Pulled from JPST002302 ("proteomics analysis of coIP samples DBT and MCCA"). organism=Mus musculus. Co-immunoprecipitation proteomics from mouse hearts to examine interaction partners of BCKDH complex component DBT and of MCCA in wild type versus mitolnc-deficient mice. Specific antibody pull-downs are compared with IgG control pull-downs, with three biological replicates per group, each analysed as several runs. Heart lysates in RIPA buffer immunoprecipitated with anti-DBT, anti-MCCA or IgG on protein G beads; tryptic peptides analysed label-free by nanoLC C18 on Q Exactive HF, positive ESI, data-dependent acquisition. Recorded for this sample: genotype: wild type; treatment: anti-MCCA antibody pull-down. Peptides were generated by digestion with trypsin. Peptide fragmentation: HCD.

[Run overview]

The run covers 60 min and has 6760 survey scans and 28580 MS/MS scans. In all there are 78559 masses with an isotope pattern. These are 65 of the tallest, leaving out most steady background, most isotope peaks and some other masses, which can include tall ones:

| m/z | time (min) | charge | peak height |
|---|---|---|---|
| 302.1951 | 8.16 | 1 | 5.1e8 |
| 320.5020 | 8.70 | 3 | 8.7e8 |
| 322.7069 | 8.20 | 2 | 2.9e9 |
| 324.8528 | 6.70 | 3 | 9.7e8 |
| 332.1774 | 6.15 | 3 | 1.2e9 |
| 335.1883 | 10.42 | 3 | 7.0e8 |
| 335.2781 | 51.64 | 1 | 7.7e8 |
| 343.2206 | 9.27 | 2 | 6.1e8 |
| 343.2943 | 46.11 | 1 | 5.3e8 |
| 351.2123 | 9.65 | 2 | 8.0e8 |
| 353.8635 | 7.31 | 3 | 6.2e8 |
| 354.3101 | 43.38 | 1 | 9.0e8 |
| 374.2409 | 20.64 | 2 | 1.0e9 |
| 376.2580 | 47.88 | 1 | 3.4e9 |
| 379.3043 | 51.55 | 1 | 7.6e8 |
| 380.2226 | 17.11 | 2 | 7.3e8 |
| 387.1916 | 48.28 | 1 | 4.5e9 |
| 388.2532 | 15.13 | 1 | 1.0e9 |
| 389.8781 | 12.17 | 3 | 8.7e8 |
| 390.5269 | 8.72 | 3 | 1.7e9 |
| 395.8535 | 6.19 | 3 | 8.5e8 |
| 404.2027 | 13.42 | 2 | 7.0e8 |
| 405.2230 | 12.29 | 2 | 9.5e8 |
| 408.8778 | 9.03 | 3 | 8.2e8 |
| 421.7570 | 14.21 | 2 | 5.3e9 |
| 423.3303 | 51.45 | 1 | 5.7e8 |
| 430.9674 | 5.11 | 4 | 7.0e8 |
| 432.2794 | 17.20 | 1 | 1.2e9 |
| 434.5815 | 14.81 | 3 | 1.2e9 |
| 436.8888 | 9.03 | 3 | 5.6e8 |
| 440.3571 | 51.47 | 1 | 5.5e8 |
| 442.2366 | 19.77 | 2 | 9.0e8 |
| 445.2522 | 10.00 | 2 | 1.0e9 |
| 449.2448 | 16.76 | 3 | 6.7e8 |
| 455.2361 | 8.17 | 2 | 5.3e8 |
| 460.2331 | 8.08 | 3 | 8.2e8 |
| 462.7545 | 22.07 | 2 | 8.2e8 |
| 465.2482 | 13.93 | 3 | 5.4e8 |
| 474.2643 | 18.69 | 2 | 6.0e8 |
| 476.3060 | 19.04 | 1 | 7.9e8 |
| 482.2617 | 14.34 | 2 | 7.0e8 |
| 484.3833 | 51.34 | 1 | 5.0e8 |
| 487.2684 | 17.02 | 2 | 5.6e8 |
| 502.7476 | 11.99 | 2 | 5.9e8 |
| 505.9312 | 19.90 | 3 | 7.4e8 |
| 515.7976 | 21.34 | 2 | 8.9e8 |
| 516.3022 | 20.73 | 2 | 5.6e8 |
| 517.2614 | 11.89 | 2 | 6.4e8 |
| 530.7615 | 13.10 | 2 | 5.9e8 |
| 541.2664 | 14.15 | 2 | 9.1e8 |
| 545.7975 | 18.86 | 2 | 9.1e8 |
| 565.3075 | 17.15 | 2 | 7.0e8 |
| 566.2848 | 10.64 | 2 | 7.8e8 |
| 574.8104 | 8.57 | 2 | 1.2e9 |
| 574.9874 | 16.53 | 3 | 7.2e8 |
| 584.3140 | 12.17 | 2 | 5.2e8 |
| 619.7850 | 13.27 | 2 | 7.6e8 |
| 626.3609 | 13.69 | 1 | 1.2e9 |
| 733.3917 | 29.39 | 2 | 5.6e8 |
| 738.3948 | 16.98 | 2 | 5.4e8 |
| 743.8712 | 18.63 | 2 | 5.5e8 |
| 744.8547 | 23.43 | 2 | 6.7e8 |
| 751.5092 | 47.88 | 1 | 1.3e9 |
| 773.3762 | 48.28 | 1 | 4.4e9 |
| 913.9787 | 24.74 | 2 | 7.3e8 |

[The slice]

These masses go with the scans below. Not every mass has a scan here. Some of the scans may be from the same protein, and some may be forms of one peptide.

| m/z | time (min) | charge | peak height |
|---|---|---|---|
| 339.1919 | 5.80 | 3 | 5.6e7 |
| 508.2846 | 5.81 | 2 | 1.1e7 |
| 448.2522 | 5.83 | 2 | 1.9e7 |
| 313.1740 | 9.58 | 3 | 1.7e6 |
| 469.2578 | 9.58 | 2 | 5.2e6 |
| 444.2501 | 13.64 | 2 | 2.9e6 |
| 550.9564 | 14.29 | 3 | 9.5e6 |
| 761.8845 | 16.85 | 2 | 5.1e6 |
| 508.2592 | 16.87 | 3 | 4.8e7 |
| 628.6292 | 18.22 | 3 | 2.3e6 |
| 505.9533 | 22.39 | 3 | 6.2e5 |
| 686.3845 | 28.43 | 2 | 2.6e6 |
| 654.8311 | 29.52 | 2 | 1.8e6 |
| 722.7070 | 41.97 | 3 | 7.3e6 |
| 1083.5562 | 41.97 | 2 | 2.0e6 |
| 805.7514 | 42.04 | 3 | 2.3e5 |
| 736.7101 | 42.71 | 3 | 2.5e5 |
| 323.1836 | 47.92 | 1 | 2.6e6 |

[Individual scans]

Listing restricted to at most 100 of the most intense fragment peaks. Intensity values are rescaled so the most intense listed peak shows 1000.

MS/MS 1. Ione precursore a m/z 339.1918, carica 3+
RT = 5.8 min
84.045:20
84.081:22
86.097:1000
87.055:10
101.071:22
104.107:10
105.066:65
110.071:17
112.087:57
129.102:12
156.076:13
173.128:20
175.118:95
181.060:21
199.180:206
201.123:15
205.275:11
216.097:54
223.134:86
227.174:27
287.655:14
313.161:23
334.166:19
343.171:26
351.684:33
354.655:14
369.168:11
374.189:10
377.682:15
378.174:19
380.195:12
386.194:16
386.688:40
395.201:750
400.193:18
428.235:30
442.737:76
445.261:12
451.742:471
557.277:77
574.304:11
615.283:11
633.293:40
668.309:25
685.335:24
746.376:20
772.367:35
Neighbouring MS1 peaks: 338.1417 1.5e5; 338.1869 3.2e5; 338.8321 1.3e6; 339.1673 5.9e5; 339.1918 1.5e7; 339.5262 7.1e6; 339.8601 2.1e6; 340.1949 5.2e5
Best match: LLSQENRR
Match confidence: very high, 99%
Protein: Glycogen debranching enzyme (Agl, F8VPN4)
Labelled peaks: 175.118 y_1, 445.261 y_3, 223.134 y_3++, 574.304 y_4, 287.655 y_4++, 351.684 y_5++, 395.201 y_6++, 451.742 y_7++, 227.174 b_2, 428.235 y_3-NH3, 557.277 y_4-NH3, 685.335 y_5-NH3, 343.171 y_5-NH3++, 772.367 y_6-NH3, 386.194 y_6-H2O++, 386.688 y_6-NH3++, 442.737 y_7-H2O++, 199.180 a_2, 173.128 int(LS-CO), 201.123 int(LS), 216.097 int(SQ), 400.193 int(ENR), 84.045 imm. E-H2O, 86.097 imm. L/I, 87.055 imm. N, 101.071 imm. Q, 112.087 imm. R-NH3

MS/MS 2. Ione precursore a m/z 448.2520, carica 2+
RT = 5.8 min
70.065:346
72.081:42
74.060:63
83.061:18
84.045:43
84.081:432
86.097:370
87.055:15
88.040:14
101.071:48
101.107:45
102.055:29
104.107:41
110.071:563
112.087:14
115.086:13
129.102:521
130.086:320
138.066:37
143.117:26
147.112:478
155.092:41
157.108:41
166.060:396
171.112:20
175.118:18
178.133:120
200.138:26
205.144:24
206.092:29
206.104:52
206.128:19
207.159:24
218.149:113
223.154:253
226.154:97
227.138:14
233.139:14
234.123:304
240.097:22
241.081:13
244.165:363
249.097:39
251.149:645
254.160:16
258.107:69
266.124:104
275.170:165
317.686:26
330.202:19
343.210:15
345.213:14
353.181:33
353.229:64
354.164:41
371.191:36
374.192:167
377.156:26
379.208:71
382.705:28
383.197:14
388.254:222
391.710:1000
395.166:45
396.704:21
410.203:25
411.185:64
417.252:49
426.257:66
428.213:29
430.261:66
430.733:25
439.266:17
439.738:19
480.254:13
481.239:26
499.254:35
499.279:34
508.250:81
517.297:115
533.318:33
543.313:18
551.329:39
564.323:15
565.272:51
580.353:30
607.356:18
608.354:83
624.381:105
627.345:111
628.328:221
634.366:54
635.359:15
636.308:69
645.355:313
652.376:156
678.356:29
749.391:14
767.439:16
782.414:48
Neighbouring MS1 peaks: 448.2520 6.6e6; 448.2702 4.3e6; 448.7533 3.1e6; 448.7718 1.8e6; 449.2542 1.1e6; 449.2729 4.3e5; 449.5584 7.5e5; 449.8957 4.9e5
Best match: LHQELGAK
Match confidence: very high, 99%
Protein: Glycogen debranching enzyme (Agl, F8VPN4)
Labelled peaks: 147.112 y_1, 218.149 y_2, 275.170 y_3, 388.254 y_4, 517.297 y_5, 645.355 y_6, 782.414 y_7, 391.710 y_7++, 251.149 b_2, 379.208 b_3, 508.250 b_4, 678.356 b_6, 749.391 b_7, 129.102 y_1-H2O, 130.086 y_1-NH3, 200.138 y_2-H2O, 627.345 y_6-H2O, 628.328 y_6-NH3, 382.705 y_7-H2O++, 383.197 y_7-NH3++, 233.139 b_2-H2O, 223.154 a_2, 480.254 a_4, 439.738 p-NH3++, 143.117 int(LG-CO), 171.112 int(LG), 240.097 int(QE-H2O), 258.107 int(QE), 266.124 int(HQ), 353.181 int(QEL-H2O), 371.191 int(QEL), 377.156 int(HQE-H2O), 395.166 int(HQE), 428.213 int(QELG), 84.045 imm. E-H2O, 84.081 imm. K-NH3, 86.097 imm. L/I, 101.071 imm. Q, 101.107 imm. K, 102.055 imm. E, 110.071 imm. H

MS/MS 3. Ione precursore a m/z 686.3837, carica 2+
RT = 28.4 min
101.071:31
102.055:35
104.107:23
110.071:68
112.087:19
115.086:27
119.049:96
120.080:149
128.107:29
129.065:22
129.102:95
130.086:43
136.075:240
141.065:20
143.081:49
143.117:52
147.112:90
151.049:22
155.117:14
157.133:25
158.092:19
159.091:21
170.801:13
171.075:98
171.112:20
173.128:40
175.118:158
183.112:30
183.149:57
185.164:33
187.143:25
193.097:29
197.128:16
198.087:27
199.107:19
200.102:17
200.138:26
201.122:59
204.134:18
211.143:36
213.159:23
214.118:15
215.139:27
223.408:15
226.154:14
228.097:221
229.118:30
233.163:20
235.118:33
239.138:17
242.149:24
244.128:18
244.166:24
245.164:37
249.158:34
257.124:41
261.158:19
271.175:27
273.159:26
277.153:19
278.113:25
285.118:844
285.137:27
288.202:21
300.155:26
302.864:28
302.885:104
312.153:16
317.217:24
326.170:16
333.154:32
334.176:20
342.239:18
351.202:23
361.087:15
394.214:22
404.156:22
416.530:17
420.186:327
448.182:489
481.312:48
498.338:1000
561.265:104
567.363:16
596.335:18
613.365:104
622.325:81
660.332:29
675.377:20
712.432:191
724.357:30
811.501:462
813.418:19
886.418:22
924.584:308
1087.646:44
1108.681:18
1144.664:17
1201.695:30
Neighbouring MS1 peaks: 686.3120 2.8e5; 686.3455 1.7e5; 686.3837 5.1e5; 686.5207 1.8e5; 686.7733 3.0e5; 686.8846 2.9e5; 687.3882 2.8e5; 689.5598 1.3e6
Best match: (+26)-SGGGYIVVDPILR
Match confidence: high, 90%
Protein: Glycogen debranching enzyme (Agl, F8VPN4)
Labelled peaks: 175.118 y_1, 288.202 y_2, 498.338 y_4, 613.365 y_5, 712.432 y_6, 811.501 y_7, 924.584 y_8, 1087.646 y_9, 1144.664 y_10, 1201.695 y_11, 171.075 b_2, 228.097 b_3, 285.118 b_4, 448.182 b_5, 561.265 b_6, 660.332 b_7, 158.092 y_1-NH3, 271.175 y_2-NH3, 481.312 y_4-NH3, 596.335 y_5-NH3, 143.081 a_2, 200.102 a_3, 257.124 a_4, 420.186 a_5, 183.149 int(PI-CO), 185.164 int(IV-CO), 211.143 int(PI), 213.159 int(IV), 249.158 int(YI-CO), 277.153 int(YI), 278.113 int(GGY), 312.153 int(VDP), 326.170 int(DPI), 334.176 int(GYI), 112.087 imm. R-NH3, 136.075 imm. Y

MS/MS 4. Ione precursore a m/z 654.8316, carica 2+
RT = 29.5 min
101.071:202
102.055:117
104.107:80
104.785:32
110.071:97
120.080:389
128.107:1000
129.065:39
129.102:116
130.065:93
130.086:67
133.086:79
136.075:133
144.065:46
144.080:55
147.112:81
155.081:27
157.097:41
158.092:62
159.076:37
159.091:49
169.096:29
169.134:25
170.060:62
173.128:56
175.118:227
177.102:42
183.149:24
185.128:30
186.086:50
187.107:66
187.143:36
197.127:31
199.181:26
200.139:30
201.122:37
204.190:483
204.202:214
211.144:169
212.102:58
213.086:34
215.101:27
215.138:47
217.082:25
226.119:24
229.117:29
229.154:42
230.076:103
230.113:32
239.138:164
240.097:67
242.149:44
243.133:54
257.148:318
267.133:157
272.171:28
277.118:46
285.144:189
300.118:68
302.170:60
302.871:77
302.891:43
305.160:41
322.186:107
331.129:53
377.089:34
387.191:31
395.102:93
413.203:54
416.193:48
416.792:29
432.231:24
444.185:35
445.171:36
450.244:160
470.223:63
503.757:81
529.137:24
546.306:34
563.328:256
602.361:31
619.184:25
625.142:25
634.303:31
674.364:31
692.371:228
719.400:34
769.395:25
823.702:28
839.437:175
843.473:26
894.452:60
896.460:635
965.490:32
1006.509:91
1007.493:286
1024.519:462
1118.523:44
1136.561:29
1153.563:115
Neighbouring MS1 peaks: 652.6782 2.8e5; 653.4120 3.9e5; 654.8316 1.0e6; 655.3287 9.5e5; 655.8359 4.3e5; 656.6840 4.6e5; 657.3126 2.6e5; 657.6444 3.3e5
Best match: (ac)-LEQGFELQFR
Match confidence: high, 85%
Protein: Glycogen debranching enzyme (Agl, F8VPN4)
Labelled peaks: 175.118 y_1, 322.186 y_2, 450.244 y_3, 563.328 y_4, 692.371 y_5, 839.437 y_6, 896.460 y_7, 1024.519 y_8, 1153.563 y_9, 285.144 b_2, 413.203 b_3, 470.223 b_4, 158.092 y_1-NH3, 305.160 y_2-NH3, 432.231 y_3-H2O, 546.306 y_4-NH3, 674.364 y_5-H2O, 1006.509 y_8-H2O, 1007.493 y_8-NH3, 503.757 y_8-H2O++, 267.133 b_2-H2O, 128.107 a_1, 257.148 a_2, 186.086 int(QG), 215.138 int(EL-CO), 242.149 int(LQ), 243.133 int(EL), 277.118 int(FE), 101.071 imm. Q, 102.055 imm. E, 120.080 imm. F

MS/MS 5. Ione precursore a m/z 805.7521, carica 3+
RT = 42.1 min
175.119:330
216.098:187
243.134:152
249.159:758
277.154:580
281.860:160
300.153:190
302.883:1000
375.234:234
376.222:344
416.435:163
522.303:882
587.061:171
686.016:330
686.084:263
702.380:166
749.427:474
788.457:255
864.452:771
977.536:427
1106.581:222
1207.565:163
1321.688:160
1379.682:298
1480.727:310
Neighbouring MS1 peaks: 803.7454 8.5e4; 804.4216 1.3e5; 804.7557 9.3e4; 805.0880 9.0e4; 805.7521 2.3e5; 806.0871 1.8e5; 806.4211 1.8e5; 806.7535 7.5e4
Best match: LYVVAELFTGSEELDNIFVTR
Match confidence: very high, 99%
Protein: Glycogen debranching enzyme (Agl, F8VPN4)
Labelled peaks: 175.119 y_1, 375.234 y_3, 522.303 y_4, 749.427 y_6, 864.452 y_7, 977.536 y_8, 1106.581 y_9, 1379.682 y_12, 1480.727 y_13, 277.154 b_2, 376.222 b_3, 788.457 b_7, 249.159 a_2, 243.134 int(EL), 300.153 int(VAE)

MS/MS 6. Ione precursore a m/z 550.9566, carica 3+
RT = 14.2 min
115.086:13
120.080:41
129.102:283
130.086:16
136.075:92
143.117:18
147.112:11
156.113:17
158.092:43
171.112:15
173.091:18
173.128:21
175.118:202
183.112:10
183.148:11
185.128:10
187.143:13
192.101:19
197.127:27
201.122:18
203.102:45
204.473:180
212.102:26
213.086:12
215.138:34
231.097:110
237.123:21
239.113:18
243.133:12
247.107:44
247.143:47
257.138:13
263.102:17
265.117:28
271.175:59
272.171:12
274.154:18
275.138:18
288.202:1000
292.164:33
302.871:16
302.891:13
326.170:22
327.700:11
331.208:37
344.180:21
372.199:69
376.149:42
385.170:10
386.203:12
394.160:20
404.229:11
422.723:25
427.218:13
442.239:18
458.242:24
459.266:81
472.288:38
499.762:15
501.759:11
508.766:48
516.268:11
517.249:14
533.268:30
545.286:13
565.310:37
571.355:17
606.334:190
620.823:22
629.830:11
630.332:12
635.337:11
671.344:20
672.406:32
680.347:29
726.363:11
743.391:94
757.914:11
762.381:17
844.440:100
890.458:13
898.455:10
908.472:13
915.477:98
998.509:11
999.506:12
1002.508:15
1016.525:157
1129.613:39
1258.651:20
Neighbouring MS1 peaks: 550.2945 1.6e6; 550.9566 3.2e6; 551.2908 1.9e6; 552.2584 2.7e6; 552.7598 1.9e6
Best match: KYTEITATHFQGVR
Match confidence: very high, 99%
Protein: Glycogen debranching enzyme (Agl, F8VPN4)
Labelled peaks: 175.118 y_1, 331.208 y_3, 459.266 y_4, 606.334 y_5, 743.391 y_6, 372.199 y_6++, 844.440 y_7, 422.723 y_7++, 915.477 y_8, 458.242 y_8++, 1016.525 y_9, 508.766 y_9++, 1129.613 y_10, 565.310 y_10++, 1258.651 y_11, 629.830 y_11++, 680.347 y_12++, 292.164 b_2, 635.337 b_5, 908.472 b_8, 158.092 y_1-NH3, 442.239 y_4-NH3, 726.363 y_6-NH3, 898.455 y_8-NH3, 998.509 y_9-H2O, 999.506 y_9-NH3, 499.762 y_9-H2O++, 620.823 y_11-H2O++, 671.344 y_12-H2O++, 274.154 b_2-H2O, 275.138 b_2-NH3, 890.458 b_8-H2O, 545.286 p-NH3+++, 326.170 int(TEI-H2O), 344.180 int(TEI), 376.149 int(YTE-H2O), 394.160 int(YTE), 120.080 imm. F, 136.075 imm. Y, 630.332 y_11++ M+1

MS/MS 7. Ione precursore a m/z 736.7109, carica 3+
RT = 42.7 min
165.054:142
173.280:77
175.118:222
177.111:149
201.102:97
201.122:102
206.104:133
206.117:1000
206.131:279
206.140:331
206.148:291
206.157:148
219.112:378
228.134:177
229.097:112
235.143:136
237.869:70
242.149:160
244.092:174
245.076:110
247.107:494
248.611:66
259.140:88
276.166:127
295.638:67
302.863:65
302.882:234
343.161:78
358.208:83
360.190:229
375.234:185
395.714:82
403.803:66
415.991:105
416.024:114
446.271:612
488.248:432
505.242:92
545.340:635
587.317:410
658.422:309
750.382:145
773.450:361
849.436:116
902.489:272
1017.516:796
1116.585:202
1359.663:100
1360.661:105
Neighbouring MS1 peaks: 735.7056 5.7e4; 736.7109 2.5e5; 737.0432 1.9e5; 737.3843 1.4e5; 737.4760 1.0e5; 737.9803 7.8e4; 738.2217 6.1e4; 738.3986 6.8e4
Best match: (ac)-GFIQVYVDQVDEDIVAVTR
Match confidence: high, 90%
Protein: Glycogen debranching enzyme (Agl, F8VPN4)
Labelled peaks: 175.118 y_1, 276.166 y_2, 375.234 y_3, 446.271 y_4, 545.340 y_5, 658.422 y_6, 773.450 y_7, 902.489 y_8, 1017.516 y_9, 1116.585 y_10, 1359.663 y_12, 247.107 b_2, 360.190 b_3, 488.248 b_4, 587.317 b_5, 750.382 b_6, 259.140 y_2-NH3, 358.208 y_3-NH3, 229.097 b_2-H2O, 219.112 a_2, 201.122 int(VT), 228.134 int(QV), 242.149 int(IQ), 244.092 int(DQ), 245.076 int(DE), 343.161 int(VDQ), 1360.661 y_12 M+1

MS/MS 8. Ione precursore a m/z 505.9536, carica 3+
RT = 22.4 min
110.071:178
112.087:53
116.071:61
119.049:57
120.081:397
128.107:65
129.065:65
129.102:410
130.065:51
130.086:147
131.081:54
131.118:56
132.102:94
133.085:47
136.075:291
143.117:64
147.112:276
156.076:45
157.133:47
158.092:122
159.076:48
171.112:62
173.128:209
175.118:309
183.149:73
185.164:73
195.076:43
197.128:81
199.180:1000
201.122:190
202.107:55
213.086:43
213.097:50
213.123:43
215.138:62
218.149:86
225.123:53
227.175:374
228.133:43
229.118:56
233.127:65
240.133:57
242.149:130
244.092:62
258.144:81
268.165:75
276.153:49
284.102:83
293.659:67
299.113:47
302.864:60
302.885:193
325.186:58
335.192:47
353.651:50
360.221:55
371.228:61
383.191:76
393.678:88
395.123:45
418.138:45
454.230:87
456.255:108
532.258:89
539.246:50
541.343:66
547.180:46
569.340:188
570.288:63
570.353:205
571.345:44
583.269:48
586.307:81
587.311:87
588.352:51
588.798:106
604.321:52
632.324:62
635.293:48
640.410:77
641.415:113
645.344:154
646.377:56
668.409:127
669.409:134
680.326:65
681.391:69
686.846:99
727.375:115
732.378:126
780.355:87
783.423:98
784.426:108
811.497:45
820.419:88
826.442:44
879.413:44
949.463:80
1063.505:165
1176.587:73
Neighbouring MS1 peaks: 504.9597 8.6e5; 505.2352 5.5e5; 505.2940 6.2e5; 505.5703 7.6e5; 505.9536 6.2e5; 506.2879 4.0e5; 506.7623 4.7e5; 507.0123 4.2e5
Best match: no confident match

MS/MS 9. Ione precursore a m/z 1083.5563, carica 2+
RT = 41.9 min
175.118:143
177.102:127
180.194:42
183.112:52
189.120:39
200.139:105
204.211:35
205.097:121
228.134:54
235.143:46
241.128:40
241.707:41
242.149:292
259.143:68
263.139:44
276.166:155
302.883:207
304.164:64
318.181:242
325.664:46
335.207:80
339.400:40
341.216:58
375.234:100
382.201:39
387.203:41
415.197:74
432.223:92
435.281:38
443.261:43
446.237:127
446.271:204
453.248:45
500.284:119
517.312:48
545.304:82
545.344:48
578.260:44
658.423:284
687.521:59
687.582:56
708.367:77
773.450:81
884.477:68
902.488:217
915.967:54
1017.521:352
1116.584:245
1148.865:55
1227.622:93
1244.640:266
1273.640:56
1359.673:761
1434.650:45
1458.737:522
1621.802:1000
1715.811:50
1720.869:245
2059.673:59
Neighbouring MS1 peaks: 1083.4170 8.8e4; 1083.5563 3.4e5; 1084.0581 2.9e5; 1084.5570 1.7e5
Compared with scan 7, this peptide measures about 42.01 Da lighter. Recurring here: scan 7's y_4, y_5, y_6, y_7, y_8, y_9, y_10 and y_12. Moved by the same mass: scan 7's b_2 to 205.097, b_3 to 318.181, b_4 to 446.237, b_5 to 545.304, b_6 to 708.367.
Best match: GFIQVYVDQVDEDIVAVTR
Match confidence: very high, 99%
Protein: Glycogen debranching enzyme (Agl, F8VPN4)
Labelled peaks: 175.118 y_1, 276.166 y_2, 375.234 y_3, 446.271 y_4, 545.344 y_5, 658.423 y_6, 773.450 y_7, 902.488 y_8, 1017.521 y_9, 1116.584 y_10, 1244.640 y_11, 1359.673 y_12, 1458.737 y_13, 205.097 b_2, 318.181 b_3, 446.237 b_4, 545.304 b_5, 708.367 b_6, 259.143 y_2-NH3, 884.477 y_8-H2O, 1227.622 y_11-NH3, 915.967 y_16-H2O++, 177.102 a_2, 517.312 a_5, 200.139 int(QV-CO), 228.134 int(QV), 235.143 int(VY-CO), 242.149 int(IQ), 263.139 int(VY), 341.216 int(IQV)

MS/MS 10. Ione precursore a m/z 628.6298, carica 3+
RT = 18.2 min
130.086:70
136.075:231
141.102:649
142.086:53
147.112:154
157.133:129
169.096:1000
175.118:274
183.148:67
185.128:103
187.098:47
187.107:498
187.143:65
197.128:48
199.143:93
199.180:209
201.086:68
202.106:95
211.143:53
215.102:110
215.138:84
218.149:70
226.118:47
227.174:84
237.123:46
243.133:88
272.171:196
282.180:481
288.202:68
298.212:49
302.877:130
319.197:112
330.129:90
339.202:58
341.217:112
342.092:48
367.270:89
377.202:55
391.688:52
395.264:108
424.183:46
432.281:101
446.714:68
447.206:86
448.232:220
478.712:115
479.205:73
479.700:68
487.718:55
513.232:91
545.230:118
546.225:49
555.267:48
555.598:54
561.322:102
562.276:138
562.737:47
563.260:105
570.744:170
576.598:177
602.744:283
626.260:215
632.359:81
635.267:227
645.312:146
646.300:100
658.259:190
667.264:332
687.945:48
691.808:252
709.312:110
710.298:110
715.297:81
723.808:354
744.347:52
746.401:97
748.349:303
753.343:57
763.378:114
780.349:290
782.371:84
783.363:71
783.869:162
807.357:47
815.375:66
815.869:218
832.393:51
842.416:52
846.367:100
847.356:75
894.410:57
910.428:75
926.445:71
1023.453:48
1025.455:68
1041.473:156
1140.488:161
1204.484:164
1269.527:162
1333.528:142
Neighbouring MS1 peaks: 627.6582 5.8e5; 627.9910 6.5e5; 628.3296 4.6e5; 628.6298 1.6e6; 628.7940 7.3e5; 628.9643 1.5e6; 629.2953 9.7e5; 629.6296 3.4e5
Best match: GVPALIEN(deam)DQHM(ox)NC(cam)IR
Match confidence: high, 95%
Protein: Glycogen debranching enzyme (Agl, F8VPN4)
Labelled peaks: 175.118 y_1, 288.202 y_2, 448.232 y_3, 562.276 y_4, 709.312 y_5, 846.367 y_6, 487.718 y_7++, 545.230 y_8++, 1204.484 y_9, 602.744 y_9++, 1333.528 y_10, 667.264 y_10++, 723.808 y_11++, 780.349 y_12++, 815.869 y_13++, 576.598 y_14+++, 645.312 y_5-CH4SO, 782.371 y_6-CH4SO, 910.428 y_7-CH4SO, 479.205 y_7-NH3++, 1025.455 y_8-CH4SO, 513.232 y_8-CH4SO++, 1140.488 y_9-CH4SO, 570.744 y_9-CH4SO++, 1269.527 y_10-CH4SO, 635.267 y_10-CH4SO++, 658.259 y_10-H2O++, 691.808 y_11-CH4SO++, 715.297 y_11-NH3++, 748.349 y_12-CH4SO++, 783.869 y_13-CH4SO++, 807.357 y_13-NH3++, 282.180 int(PAL), 298.212 int(ALI), 395.264 int(PALI)

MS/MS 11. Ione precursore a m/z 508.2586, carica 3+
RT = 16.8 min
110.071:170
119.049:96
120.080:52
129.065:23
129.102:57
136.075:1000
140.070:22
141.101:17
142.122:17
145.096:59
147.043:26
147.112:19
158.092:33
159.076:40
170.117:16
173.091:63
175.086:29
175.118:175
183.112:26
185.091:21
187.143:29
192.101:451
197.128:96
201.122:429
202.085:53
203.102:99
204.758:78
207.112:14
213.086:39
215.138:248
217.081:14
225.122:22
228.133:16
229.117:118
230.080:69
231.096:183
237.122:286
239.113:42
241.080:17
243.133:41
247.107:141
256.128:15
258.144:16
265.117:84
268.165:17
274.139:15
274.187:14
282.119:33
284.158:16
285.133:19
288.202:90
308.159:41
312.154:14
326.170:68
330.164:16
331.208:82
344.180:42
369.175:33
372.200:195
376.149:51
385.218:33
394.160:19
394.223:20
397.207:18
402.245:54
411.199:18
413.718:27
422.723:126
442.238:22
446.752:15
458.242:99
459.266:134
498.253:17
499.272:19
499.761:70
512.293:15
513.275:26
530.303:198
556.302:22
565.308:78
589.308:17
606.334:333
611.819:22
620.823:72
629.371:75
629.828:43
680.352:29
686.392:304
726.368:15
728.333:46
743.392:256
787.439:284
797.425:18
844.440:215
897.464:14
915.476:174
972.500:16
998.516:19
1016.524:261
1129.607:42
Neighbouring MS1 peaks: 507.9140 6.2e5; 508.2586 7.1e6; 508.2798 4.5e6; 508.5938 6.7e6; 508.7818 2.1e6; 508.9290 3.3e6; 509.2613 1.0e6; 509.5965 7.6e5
Compared with scan 6, this peptide measures about 128.09 Da lighter. Recurring here: that scan's y_7++, y_8, y_8++, y_9, y_10, y_10++, y_11++ and y_12++.
Best match: YTEITATHFQGVR
Match confidence: very high, 99%
Protein: Glycogen debranching enzyme (Agl, F8VPN4)
Labelled peaks: 175.118 y_1, 274.187 y_2, 331.208 y_3, 459.266 y_4, 606.334 y_5, 743.392 y_6, 372.200 y_6++, 844.440 y_7, 422.723 y_7++, 915.476 y_8, 458.242 y_8++, 1016.524 y_9, 1129.607 y_10, 565.308 y_10++, 629.828 y_11++, 680.352 y_12++, 265.117 b_2, 394.160 b_3, 158.092 y_1-NH3, 442.238 y_4-NH3, 589.308 y_5-NH3, 726.368 y_6-NH3, 413.718 y_7-H2O++, 897.464 y_8-H2O, 998.516 y_9-H2O, 499.761 y_9-H2O++, 556.302 y_10-H2O++, 620.823 y_11-H2O++, 247.107 b_2-H2O, 376.149 b_3-H2O, 237.122 a_2, 145.096 int(TA-CO), 173.091 int(TA), 187.143 int(IT-CO), 197.128 int(IT-H2O), 203.102 int(TE-CO), 213.086 int(TE-H2O), 215.138 int(IT), 225.122 int(EI-H2O), 231.096 int(TE), 239.113 int(TH), 243.133 int(EI), 256.128 int(TAT-H2O), 274.139 int(TAT), 285.133 int(HF), 326.170 int(TEI-H2O), 344.180 int(TEI), 411.199 int(TATH), 110.071 imm. H, 120.080 imm. F, 136.075 imm. Y
Probable co-eluting peptide: DLTGVQNLR (2+), giving 229.117 b_2, 288.202 y_2, 330.164 b_3, 402.245 y_3, 530.303 y_4, 629.371 y_5, 686.392 y_6, 787.439 y_7

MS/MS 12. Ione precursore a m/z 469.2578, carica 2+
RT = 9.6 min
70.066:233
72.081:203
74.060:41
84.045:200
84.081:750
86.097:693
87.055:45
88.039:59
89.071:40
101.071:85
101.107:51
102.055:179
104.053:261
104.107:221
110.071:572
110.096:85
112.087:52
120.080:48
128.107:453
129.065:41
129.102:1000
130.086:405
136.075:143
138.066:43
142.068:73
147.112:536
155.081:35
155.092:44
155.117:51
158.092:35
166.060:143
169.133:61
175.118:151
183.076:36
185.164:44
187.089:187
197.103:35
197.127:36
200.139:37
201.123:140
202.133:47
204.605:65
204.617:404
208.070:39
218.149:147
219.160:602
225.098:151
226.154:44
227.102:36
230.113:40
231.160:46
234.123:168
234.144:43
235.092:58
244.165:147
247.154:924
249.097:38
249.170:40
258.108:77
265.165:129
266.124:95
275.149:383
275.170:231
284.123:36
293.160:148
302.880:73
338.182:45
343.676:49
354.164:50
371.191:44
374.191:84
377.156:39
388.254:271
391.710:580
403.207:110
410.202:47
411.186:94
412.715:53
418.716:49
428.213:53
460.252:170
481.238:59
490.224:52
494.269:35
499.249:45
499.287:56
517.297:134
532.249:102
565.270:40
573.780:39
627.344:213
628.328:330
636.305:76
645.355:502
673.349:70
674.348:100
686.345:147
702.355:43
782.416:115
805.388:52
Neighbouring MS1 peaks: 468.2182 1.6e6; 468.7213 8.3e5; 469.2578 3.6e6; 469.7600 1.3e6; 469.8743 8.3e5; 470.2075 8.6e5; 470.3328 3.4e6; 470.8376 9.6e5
Compared with scan 2, the neutral mass is about 42.01 Da heavier. Shared peaks include scan 2's y_1, y_2, y_3, y_4, y_5, y_6, y_7 and y_7++. Shifted by that mass: that scan's b_2 to 293.160.
Best match: (ac)-LHQELGAK
Match confidence: high, 90%
Protein: Glycogen debranching enzyme (Agl, F8VPN4)
Labelled peaks: 147.112 y_1, 218.149 y_2, 275.170 y_3, 388.254 y_4, 517.297 y_5, 645.355 y_6, 782.416 y_7, 391.710 y_7++, 293.160 b_2, 129.102 y_1-H2O, 130.086 y_1-NH3, 200.139 y_2-H2O, 201.123 y_2-NH3, 499.287 y_5-H2O, 627.344 y_6-H2O, 628.328 y_6-NH3, 275.149 b_2-H2O, 403.207 b_3-H2O, 532.249 b_4-H2O, 702.355 b_6-H2O, 128.107 a_1, 265.165 a_2, 460.252 p-H2O++, 129.065 int(GA), 230.113 int(QE-CO), 258.108 int(QE), 266.124 int(HQ), 371.191 int(QEL), 428.213 int(QELG), 84.045 imm. E-H2O, 84.081 imm. K-NH3, 86.097 imm. L/I, 101.071 imm. Q, 101.107 imm. K, 102.055 imm. E, 110.071 imm. H

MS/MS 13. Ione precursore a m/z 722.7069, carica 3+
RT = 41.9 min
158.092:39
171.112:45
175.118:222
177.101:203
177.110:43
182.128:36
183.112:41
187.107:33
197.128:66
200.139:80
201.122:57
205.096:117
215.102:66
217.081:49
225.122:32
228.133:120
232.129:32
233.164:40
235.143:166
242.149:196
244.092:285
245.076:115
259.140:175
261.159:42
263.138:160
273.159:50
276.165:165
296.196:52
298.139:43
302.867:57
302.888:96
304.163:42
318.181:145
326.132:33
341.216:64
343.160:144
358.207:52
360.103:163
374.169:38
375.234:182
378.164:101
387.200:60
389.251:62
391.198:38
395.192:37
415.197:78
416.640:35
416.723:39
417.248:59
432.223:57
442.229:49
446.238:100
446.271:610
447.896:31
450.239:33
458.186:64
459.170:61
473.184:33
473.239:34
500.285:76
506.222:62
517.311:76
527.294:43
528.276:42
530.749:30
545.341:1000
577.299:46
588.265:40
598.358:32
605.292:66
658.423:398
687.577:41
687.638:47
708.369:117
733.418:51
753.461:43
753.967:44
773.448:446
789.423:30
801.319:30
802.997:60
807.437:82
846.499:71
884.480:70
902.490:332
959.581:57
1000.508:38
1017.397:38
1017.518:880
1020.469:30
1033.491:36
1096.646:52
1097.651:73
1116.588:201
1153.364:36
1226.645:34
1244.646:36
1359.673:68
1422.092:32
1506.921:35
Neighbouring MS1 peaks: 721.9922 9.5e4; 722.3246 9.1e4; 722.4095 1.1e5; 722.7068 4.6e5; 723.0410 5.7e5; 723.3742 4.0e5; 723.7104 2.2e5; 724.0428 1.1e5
Same neutral mass as scan 9, at another charge and at about the same time. Shared peaks include scan 9's y_5, y_6, y_7, y_8, y_9, y_10, y_11 and y_12.
Best match: GFIQVYVDQVDEDIVAVTR
Match confidence: very high, 99%
Protein: Glycogen debranching enzyme (Agl, F8VPN4)
Labelled peaks: 175.118 y_1, 276.165 y_2, 375.234 y_3, 446.271 y_4, 545.341 y_5, 658.423 y_6, 773.448 y_7, 902.490 y_8, 1017.518 y_9, 1116.588 y_10, 1244.646 y_11, 1359.673 y_12, 205.096 b_2, 318.181 b_3, 446.238 b_4, 708.369 b_6, 807.437 b_7, 158.092 y_1-NH3, 259.140 y_2-NH3, 358.207 y_3-NH3, 884.480 y_8-H2O, 1226.645 y_11-H2O, 527.294 b_5-H2O, 528.276 b_5-NH3, 789.423 b_7-H2O, 1033.491 b_9-NH3, 177.101 a_2, 171.112 int(VA), 183.112 int(VT-H2O), 187.107 int(VD-CO), 200.139 int(QV-CO), 201.122 int(VT), 215.102 int(VD), 217.081 int(DE-CO), 228.133 int(QV), 233.164 int(FI-CO), 235.143 int(VY-CO), 242.149 int(IQ), 244.092 int(DQ), 245.076 int(DE), 261.159 int(FI), 263.138 int(VY), 341.216 int(IQV), 343.160 int(VDQ), 360.103 int(DED), 378.164 int(YVD), 391.198 int(QVY), 442.229 int(VDQV), 458.186 int(DQVD), 459.170 int(VDED), 473.184 int(DEDI), 506.222 int(YVDQ)

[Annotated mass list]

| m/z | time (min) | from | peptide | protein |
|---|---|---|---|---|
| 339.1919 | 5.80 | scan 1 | LLSQENRR | Agl |
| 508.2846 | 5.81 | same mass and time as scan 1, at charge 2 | LLSQENRR | Agl |
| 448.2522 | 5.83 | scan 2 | LHQELGAK | Agl |
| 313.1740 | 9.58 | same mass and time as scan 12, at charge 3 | (ac)-LHQELGAK | Agl |
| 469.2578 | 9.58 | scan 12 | (ac)-LHQELGAK | Agl |
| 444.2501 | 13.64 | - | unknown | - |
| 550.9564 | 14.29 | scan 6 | KYTEITATHFQGVR | Agl |
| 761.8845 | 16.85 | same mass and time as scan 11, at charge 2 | YTEITATHFQGVR | Agl |
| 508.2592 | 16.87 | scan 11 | YTEITATHFQGVR | Agl |
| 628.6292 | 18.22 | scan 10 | GVPALIEN(deam)DQHM(ox)NC(cam)IR | Agl |
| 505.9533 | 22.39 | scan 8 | unknown | - |
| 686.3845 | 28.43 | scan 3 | (+26)-SGGGYIVVDPILR | Agl |
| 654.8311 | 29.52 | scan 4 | (ac)-LEQGFELQFR | Agl |
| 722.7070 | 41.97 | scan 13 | GFIQVYVDQVDEDIVAVTR | Agl |
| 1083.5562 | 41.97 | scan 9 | GFIQVYVDQVDEDIVAVTR | Agl |
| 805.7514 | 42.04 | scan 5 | LYVVAELFTGSEELDNIFVTR | Agl |
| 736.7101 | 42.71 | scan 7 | (ac)-GFIQVYVDQVDEDIVAVTR | Agl |
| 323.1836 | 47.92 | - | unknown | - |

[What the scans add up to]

- Scans 1, 2, 3, 4, 5, 6, 7, 9, 10, 11, 12 and 13: 9 peptides of Glycogen debranching enzyme (Agl, F8VPN4). These scans cover residues 25-34, 102-114, 270-285, 316-323, 511-524, 550-570 and 708-734 of its 1532 residues.